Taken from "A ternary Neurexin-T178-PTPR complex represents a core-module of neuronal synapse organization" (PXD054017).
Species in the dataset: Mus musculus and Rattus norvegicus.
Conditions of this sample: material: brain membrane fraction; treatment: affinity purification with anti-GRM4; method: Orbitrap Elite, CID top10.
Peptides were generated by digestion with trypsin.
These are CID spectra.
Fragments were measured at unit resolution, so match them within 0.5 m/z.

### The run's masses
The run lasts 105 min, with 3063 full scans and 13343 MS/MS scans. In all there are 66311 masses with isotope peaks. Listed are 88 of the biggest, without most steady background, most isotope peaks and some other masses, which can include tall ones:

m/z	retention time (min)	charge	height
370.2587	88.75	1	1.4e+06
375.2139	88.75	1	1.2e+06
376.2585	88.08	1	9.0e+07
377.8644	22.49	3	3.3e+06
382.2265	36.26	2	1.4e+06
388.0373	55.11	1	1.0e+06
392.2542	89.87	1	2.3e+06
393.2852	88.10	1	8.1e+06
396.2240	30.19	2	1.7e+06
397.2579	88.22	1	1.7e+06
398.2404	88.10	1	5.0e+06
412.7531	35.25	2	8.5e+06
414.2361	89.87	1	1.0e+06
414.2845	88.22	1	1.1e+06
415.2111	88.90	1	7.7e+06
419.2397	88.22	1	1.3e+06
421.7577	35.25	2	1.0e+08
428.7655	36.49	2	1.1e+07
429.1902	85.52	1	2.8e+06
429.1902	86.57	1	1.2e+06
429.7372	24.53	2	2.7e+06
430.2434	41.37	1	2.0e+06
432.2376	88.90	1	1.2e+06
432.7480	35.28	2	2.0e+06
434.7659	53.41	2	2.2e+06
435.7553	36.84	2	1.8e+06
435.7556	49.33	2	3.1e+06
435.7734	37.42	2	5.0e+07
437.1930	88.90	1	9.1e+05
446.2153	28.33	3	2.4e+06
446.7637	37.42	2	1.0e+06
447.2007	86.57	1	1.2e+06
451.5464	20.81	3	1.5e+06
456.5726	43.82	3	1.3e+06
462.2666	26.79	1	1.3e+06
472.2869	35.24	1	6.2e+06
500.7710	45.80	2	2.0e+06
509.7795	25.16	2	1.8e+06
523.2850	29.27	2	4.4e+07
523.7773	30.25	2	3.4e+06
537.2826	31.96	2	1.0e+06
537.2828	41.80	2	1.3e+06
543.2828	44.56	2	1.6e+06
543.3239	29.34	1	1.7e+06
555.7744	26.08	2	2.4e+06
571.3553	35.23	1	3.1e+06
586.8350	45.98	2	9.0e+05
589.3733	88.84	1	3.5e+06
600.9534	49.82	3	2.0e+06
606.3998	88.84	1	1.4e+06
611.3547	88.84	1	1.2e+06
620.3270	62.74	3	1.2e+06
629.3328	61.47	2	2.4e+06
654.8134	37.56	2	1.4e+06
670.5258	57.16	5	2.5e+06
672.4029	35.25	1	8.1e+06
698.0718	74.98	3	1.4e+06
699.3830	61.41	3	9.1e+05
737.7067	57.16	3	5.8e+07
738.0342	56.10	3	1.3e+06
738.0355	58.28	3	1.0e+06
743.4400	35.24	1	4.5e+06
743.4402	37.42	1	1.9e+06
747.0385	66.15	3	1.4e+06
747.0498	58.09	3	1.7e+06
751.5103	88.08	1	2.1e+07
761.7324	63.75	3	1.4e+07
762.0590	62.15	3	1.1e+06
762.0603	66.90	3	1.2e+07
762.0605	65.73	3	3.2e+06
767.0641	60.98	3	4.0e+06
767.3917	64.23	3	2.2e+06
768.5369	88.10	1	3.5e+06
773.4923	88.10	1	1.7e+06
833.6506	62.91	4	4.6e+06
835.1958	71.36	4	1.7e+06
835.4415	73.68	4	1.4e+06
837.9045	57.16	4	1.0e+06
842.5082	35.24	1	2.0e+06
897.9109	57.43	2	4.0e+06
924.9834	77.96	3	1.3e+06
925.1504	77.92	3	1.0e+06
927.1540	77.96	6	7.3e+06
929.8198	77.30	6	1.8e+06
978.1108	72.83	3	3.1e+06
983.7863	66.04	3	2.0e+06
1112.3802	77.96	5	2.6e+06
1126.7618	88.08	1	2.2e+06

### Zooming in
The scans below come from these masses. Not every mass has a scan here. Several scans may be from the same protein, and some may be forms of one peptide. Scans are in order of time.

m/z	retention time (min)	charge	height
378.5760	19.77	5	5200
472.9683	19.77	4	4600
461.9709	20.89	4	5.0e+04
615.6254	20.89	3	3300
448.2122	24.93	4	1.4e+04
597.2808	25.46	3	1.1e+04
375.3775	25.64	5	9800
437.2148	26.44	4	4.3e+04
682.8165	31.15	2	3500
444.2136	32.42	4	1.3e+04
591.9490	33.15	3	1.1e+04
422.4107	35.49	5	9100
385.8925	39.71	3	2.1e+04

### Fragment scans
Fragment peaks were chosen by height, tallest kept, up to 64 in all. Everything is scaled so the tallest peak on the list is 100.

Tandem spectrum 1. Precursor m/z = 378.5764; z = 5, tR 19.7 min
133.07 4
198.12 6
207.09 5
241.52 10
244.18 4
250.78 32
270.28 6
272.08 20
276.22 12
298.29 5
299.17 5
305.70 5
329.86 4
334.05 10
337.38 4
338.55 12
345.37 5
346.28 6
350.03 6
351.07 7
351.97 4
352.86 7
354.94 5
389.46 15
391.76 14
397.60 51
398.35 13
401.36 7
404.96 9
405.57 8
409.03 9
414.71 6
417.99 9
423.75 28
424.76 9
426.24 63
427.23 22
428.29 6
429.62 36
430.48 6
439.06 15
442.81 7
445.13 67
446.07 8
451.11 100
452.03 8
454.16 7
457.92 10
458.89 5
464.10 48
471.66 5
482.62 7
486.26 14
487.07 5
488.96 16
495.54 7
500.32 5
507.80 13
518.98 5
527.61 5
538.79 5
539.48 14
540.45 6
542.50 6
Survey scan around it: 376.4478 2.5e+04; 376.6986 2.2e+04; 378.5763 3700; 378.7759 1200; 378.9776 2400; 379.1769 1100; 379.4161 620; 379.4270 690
Ions assigned: 276.22 is y2, 500.32 is y4, 250.78 is y4++, 397.60 is y9+++, 451.11 is y10+++, 507.80 is y12+++, 272.08 is b2, 426.24 is b4, 539.48 is b5, 464.10 is b11+++, 244.18 is a2, 427.23 is b4 13C, 540.45 is b5 13C
Top hit: (fo)-SRPGLC(cam)HM(ox)YKDSHTR
Est. probability: 65%
Other possibilities: S(fo)RPGLC(cam)HM(ox)YKDSHTR [15%]

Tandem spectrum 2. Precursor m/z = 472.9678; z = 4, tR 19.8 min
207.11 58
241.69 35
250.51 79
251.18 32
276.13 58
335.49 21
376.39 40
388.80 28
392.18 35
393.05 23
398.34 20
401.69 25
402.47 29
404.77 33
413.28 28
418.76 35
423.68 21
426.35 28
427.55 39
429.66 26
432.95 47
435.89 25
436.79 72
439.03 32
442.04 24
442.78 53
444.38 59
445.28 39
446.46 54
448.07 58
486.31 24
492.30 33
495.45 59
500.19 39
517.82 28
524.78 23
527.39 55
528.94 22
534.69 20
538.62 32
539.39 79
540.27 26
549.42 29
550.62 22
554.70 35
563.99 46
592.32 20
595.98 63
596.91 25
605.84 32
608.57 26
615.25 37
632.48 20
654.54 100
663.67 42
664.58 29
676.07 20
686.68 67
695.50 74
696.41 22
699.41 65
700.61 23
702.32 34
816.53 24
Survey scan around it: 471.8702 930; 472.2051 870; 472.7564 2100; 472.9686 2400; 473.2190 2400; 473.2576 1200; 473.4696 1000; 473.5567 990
Ions assigned: 276.13 is y2, 413.28 is y3, 500.19 is y4, 615.25 is y5, 527.39 is y8++, 595.98 is y9++, 676.07 is y10++, 418.76 is b7++, 492.30 is b8++, 695.50 is b11++
Top hit: (fo)-SRPGLC(cam)HM(ox)YKDSHTR
Est. probability: 65%
Other possibilities: S(fo)RPGLC(cam)HM(ox)YKDSHTR [20%]

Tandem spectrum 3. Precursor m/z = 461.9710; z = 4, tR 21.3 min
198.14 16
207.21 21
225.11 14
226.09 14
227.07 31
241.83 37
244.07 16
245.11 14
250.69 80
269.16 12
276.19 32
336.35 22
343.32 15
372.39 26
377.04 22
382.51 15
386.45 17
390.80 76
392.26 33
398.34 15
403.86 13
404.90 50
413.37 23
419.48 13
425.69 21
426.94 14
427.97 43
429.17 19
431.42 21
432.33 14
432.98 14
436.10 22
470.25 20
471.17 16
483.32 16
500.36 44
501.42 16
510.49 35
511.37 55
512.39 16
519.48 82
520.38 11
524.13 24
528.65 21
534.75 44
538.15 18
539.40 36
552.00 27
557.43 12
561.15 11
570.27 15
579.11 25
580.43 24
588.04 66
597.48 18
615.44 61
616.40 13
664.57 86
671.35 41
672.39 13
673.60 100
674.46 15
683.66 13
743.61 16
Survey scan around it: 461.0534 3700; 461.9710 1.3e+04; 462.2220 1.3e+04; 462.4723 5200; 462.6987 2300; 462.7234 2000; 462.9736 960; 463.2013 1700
Ions assigned: 276.19 is y2, 413.37 is y3, 500.36 is y4, 615.44 is y5, 743.61 is y6, 519.48 is y8++, 588.04 is y9++, 534.75 is y13+++, 244.07 is b2, 398.34 is b4, 511.37 is b5, 671.35 is b6, 336.35 is b6++, 404.90 is b7++, 470.25 is b8++, 552.00 is b9++, 673.60 is b11++, 501.42 is y4 13C, 512.39 is b5 13C, 616.40 is y5 13C, 672.39 is b6 13C
Top hit: SRPGLC(cam)HMYKDSHTR
Est. probability: 99%

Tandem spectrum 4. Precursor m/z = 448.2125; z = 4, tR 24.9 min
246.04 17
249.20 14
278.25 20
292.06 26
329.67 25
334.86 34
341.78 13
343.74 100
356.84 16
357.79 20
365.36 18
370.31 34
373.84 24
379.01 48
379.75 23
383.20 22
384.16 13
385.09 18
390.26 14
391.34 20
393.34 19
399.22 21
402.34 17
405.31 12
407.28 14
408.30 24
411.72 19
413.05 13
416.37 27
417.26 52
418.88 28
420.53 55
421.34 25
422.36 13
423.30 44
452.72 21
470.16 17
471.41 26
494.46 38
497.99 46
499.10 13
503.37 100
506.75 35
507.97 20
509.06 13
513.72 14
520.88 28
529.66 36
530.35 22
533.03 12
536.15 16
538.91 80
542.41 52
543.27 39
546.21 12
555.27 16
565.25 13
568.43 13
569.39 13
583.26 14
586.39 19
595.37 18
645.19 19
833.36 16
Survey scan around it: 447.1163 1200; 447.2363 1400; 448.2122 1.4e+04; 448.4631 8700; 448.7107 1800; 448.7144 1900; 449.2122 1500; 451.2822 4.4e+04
Ions assigned: 246.04 is y2, 383.20 is y3, 497.99 is y4, 645.19 is y5, 833.36 is y7, 417.26 is y7++, 452.72 is y8++, 503.37 is y9++, 538.91 is y10++, 595.37 is y11++, 542.41 is y15+++, 357.79 is b6++, 393.34 is b7++, 583.26 is b5-H2O, 494.46 is y13+++ or y9-H2O++, 499.10 is y4 13C
Top hit: (fo)-HGSKYLATASTM(ox)DHAR
Est. probability: 45%
Other possibilities: HGS(fo)KYLATASTM(ox)DHAR [30%]; HGSK(fo)YLATASTM(ox)DHAR [5%]

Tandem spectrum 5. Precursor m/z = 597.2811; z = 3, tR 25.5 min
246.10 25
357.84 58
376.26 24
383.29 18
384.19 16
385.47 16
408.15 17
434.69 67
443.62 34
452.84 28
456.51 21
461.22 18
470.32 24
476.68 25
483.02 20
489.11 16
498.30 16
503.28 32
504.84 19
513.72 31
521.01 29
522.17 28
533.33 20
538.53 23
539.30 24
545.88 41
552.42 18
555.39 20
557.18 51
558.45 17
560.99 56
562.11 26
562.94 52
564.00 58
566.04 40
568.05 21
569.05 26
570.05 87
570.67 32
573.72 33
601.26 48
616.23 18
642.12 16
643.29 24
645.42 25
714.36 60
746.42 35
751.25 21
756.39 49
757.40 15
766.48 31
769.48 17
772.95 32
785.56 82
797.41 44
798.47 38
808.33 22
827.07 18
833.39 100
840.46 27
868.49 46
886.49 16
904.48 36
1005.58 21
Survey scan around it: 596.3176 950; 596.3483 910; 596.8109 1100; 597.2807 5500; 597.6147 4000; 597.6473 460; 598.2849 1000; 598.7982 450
Ions assigned: 246.10 is y2, 383.29 is y3, 498.30 is y4, 645.42 is y5, 746.42 is y6, 833.39 is y7, 904.48 is y8, 452.84 is y8++, 1005.58 is y9, 503.28 is y9++, 827.07 is y15++, 601.26 is b5, 714.36 is b6, 357.84 is b6++, 785.56 is b7, 886.49 is b8, 573.72 is b11++, 772.95 is b14++, 808.33 is b15++, 470.32 is b9-H2O++ or b13+++
Top hit: HGSK(fo)YLATASTM(ox)DHAR
Est. probability: 45%
Other possibilities: HGS(fo)KYLATASTM(ox)DHAR [35%]; (fo)-HGSKYLATASTM(ox)DHAR [5%]

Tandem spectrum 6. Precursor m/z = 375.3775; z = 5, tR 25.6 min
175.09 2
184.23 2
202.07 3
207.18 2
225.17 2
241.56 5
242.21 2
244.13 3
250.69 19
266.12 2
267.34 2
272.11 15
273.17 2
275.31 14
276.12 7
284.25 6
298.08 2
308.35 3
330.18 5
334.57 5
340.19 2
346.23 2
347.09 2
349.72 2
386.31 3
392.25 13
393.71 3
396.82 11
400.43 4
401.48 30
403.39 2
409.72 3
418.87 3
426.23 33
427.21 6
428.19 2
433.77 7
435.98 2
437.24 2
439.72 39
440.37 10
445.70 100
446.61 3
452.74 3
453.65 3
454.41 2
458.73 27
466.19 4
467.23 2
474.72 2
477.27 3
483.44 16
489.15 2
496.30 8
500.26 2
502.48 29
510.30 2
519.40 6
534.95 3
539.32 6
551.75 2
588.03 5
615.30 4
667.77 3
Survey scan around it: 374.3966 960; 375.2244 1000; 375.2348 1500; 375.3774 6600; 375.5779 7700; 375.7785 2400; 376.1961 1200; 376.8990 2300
Against scan 3, the neutral mass is about 28.00 Da heavier. Recurring here: scan 3's y4 and y5. Moved by the same mass: scan 3's b2 to 272.11, b4 to 426.23, b5 to 539.32.
Ions assigned: 500.26 is y4, 250.69 is y4++, 615.30 is y5, 392.25 is y9+++, 445.70 is y10+++, 483.44 is y11+++, 502.48 is y12+++, 272.11 is b2, 426.23 is b4, 539.32 is b5, 458.73 is b11+++, 439.72 is y10-H2O+++, 244.13 is a2, 427.21 is b4 13C
Top hit: (fo)-SRPGLC(cam)HMYKDSHTR
Est. probability: 65%
Other possibilities: S(fo)RPGLC(cam)HMYKDSHTR [20%]

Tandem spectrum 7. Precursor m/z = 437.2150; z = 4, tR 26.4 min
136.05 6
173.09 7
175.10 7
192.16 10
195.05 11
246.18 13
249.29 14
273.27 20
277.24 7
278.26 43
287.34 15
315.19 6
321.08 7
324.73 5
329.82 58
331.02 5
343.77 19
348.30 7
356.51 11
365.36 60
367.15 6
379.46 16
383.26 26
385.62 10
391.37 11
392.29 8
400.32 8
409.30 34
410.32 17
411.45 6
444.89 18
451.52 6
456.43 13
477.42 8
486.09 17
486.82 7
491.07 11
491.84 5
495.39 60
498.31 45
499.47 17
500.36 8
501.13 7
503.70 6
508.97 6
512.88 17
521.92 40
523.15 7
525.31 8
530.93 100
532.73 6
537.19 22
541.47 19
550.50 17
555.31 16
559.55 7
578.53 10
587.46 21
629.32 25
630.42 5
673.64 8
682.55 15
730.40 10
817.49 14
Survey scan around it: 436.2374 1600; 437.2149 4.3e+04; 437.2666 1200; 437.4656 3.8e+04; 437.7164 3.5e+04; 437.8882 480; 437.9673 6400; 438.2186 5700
Ions assigned: 175.10 is y1, 246.18 is y2, 383.26 is y3, 498.31 is y4, 629.32 is y5, 315.19 is y5++, 730.40 is y6, 817.49 is y7, 409.30 is y7++, 444.89 is y8++, 495.39 is y9++, 530.93 is y10++, 587.46 is y11++, 537.19 is y15+++, 195.05 is b2, 343.77 is b6++, 379.46 is b7++, 508.97 is b10++, 559.55 is b11++, 682.55 is b13++, 365.36 is y3-H2O, 521.92 is y10-H2O++, 555.31 is b5-H2O, 456.43 is b9-H2O++, 550.50 is b11-H2O++, 136.05 is Y immonium, 499.47 is y4 13C, 630.42 is y5 13C
Top hit: HGSKYLATASTMDHAR
Est. probability: 99%

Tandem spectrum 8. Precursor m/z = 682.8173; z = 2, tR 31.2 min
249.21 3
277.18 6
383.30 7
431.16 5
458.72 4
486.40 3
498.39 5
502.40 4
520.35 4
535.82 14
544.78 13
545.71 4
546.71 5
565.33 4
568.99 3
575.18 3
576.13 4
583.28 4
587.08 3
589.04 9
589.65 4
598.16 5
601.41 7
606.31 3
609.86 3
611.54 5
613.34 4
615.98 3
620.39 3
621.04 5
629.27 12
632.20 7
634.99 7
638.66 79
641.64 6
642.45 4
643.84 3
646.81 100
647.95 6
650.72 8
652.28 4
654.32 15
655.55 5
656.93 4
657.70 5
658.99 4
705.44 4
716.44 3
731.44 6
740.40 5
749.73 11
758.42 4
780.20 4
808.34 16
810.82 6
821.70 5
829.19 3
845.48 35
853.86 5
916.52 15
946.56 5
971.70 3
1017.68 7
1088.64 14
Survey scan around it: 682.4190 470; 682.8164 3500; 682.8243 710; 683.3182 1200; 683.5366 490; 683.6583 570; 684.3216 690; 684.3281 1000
Relative to scan 7, the neutral mass is about 381.21 Da lighter. Recurring here: scan 7's y3, y4 and y5.
Ions assigned: 383.30 is y3, 498.39 is y4, 629.27 is y5, 758.42 is y6, 845.48 is y7, 916.52 is y8, 1017.68 is y9, 1088.64 is y10, 544.78 is y10++, 277.18 is b2, 520.35 is b5, 740.40 is y6-H2O, 535.82 is y10-H2O++, 502.40 is b5-H2O, 249.21 is a2
Top hit: YLATAST(fo)MDHAR
Est. probability: 80%
Other possibilities: YLATAS(fo)TMDHAR [10%]

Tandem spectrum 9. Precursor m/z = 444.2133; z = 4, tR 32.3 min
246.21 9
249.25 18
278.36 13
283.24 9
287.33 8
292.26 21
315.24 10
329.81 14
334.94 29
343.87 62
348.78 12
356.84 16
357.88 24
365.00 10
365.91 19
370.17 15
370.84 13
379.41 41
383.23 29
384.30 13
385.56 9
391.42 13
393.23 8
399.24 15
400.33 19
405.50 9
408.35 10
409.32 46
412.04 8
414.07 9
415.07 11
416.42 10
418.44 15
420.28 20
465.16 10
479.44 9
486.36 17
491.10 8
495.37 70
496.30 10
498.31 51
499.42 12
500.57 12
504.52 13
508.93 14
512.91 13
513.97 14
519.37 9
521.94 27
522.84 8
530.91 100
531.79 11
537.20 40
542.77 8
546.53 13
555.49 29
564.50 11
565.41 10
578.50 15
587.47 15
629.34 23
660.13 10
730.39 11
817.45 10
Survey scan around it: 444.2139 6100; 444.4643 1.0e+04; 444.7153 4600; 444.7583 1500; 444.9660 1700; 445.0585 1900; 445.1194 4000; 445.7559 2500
Relative to scan 7, this peptide measures about 27.99 Da heavier. Shared peaks include that scan's y5, y6, y7, y7++, y9++, y10++, y11++ and y15+++. Moved by the same mass, divided by the ion's charge: scan 7's b6++ to 357.88.
Ions assigned: 246.21 is y2, 383.23 is y3, 498.31 is y4, 629.34 is y5, 730.39 is y6, 817.45 is y7, 409.32 is y7++, 495.37 is y9++, 530.91 is y10++, 587.47 is y11++, 537.20 is y15+++, 357.88 is b6++, 479.44 is b9++, 499.42 is y4 13C
Top hit: (fo)-HGSKYLATASTMDHAR
Est. probability: 55%
Other possibilities: HGS(fo)KYLATASTMDHAR [25%]; HGSK(fo)YLATASTMDHAR [5%]

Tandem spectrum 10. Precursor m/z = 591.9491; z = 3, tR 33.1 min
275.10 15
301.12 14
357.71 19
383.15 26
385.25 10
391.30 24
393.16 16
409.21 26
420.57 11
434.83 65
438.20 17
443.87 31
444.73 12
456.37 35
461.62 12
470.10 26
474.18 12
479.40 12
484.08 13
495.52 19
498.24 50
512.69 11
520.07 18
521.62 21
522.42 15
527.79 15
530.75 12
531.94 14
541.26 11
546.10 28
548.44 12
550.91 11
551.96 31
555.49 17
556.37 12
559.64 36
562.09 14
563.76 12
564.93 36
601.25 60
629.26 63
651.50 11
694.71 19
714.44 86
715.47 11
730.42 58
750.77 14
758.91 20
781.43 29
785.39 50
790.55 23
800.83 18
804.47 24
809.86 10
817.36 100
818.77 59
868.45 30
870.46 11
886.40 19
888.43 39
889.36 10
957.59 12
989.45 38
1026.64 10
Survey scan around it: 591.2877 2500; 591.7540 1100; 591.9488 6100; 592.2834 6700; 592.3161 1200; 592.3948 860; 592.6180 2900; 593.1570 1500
Ions assigned: 383.15 is y3, 498.24 is y4, 629.26 is y5, 730.42 is y6, 817.36 is y7, 409.21 is y7++, 888.43 is y8, 989.45 is y9, 495.52 is y9++, 530.75 is y10++, 790.55 is y14++, 818.77 is y15++, 438.20 is b4, 601.25 is b5, 301.12 is b5++, 714.44 is b6, 357.71 is b6++, 785.39 is b7, 393.16 is b7++, 886.40 is b8, 443.87 is b8++, 479.40 is b9++, 800.83 is b15++, 434.83 is b8-H2O++, 715.47 is b6 13C, 889.36 is y8 13C
Top hit: HGS(fo)KYLATASTMDHAR
Est. probability: 45%
Other possibilities: HGSK(fo)YLATASTMDHAR [30%]; (fo)-HGSKYLATASTMDHAR [15%]

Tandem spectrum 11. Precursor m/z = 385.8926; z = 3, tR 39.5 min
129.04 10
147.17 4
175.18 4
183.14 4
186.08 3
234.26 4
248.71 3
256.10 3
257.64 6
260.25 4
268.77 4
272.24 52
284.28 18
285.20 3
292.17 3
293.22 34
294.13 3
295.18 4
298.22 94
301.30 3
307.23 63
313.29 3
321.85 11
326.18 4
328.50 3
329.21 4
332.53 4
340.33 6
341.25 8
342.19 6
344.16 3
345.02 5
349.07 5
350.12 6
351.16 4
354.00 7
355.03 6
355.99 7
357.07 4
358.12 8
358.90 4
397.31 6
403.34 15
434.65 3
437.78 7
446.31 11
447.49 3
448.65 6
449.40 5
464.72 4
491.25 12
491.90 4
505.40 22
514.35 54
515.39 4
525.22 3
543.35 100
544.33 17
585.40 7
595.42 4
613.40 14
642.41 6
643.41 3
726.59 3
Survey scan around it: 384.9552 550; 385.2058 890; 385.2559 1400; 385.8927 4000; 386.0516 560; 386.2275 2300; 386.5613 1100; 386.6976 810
Ions assigned: 147.17 is y1, 260.25 is y2, 446.31 is y3, 543.35 is y4, 272.24 is y4++, 642.41 is y5, 321.85 is y5++, 329.21 is b3, 514.35 is b5, 613.40 is b6, 307.23 is b6++, 505.40 is b9++, 129.04 is y1-H2O, 298.22 is b6-H2O++, 447.49 is y3 13C, 515.39 is b5 13C, 544.33 is y4 13C, 643.41 is y5 13C
Top hit: (fo)-RGSGKVPWLK
Est. probability: 40%
Other possibilities: RGSGK(fo)VPWLK [25%]; RGS(fo)GKVPWLK [20%]

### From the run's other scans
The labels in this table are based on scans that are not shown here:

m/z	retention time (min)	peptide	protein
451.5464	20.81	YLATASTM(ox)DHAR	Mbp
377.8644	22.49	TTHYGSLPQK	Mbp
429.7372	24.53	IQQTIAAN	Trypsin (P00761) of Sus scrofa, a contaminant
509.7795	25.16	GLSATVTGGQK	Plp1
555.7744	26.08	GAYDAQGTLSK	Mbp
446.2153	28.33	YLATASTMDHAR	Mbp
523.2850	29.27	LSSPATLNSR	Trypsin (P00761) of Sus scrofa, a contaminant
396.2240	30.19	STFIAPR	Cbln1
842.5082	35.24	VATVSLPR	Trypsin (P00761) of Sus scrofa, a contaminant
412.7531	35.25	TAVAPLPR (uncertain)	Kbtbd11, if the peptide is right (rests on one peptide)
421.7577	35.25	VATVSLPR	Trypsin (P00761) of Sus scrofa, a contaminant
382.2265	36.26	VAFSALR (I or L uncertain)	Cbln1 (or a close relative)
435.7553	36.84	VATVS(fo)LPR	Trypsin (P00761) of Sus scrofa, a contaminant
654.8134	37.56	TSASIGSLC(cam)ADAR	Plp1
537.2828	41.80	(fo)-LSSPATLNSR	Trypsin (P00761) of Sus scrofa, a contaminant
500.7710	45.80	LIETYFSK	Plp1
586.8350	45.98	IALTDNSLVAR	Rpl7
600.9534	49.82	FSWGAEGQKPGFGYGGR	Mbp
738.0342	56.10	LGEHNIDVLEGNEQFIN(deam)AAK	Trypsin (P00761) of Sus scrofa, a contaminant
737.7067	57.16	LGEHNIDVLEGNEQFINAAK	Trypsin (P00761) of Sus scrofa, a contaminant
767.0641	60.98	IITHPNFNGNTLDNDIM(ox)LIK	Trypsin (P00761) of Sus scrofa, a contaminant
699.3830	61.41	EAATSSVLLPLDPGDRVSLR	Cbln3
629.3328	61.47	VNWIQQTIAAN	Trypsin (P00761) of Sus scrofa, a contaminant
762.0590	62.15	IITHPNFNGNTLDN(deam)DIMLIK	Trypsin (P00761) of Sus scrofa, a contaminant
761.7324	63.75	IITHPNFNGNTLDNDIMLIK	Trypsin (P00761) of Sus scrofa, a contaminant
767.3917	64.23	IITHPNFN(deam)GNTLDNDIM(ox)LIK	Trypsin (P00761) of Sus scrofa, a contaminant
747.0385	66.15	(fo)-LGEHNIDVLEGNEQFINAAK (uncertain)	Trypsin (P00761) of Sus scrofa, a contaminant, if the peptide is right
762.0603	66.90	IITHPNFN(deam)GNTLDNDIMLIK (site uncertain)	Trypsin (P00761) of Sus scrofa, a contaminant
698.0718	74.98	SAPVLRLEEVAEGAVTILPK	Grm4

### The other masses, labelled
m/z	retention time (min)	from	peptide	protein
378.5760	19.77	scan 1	(fo)-SRPGLC(cam)HM(ox)YKDSHTR (uncertain)	Mbp, if the peptide is right
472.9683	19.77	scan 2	(fo)-SRPGLC(cam)HM(ox)YKDSHTR (site uncertain)	Mbp
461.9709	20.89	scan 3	SRPGLC(cam)HMYKDSHTR	Mbp
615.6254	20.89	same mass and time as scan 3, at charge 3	SRPGLC(cam)HMYKDSHTR	Mbp
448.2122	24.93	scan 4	(fo)-HGSKYLATASTM(ox)DHAR (site uncertain)	Mbp
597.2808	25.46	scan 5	HGSK(fo)YLATASTM(ox)DHAR (site uncertain)	Mbp
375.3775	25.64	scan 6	(fo)-SRPGLC(cam)HMYKDSHTR (site uncertain)	Mbp
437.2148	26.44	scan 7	HGSKYLATASTMDHAR	Mbp
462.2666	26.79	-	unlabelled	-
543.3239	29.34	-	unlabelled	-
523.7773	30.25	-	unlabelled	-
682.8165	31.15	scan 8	YLATAST(fo)MDHAR (site uncertain)	Mbp
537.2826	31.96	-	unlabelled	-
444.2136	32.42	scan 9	(fo)-HGSKYLATASTMDHAR (site uncertain)	Mbp
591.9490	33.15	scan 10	HGS(fo)KYLATASTMDHAR (site uncertain)	Mbp
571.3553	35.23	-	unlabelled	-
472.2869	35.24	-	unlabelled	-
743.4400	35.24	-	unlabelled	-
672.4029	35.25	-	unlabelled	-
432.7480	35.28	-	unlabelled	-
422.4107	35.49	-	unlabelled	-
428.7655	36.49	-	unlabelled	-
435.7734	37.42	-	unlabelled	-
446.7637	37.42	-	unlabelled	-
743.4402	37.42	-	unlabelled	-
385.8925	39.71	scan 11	(fo)-RGSGKVPWLK (site uncertain)	Mbp
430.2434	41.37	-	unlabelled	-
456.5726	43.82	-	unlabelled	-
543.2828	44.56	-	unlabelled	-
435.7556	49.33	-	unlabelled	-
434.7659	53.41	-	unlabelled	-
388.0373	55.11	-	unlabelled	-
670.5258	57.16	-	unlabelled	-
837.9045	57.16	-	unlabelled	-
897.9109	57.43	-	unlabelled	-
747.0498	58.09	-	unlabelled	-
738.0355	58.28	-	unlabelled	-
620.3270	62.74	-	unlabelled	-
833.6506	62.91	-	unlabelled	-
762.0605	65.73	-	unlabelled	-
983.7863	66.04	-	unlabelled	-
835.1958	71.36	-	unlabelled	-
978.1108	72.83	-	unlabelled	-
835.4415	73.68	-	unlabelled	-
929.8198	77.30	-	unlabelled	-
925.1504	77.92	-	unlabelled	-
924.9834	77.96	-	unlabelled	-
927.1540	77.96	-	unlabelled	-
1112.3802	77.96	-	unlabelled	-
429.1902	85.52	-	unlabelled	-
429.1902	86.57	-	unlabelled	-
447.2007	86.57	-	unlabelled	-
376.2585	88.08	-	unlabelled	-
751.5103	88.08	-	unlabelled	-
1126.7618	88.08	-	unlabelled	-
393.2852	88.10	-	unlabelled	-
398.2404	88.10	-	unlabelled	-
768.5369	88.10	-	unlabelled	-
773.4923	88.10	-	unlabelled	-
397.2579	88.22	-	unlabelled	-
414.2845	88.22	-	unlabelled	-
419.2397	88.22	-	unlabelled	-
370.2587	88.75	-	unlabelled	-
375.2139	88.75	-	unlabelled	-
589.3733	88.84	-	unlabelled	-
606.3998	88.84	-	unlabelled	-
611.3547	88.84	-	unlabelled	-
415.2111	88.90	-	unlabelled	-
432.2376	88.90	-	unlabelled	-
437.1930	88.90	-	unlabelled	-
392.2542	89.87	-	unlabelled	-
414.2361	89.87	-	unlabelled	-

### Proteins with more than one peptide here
- Scans 2, 3, 4, 5, 6, 7, 8, 9, 10 and 11: 4 peptides of Myelin basic protein (Mbp, P02688, Rattus norvegicus). These scans cover residues 11-26, 55-64 and 76-90 of its 195 residues. Scan 1 may belong here too.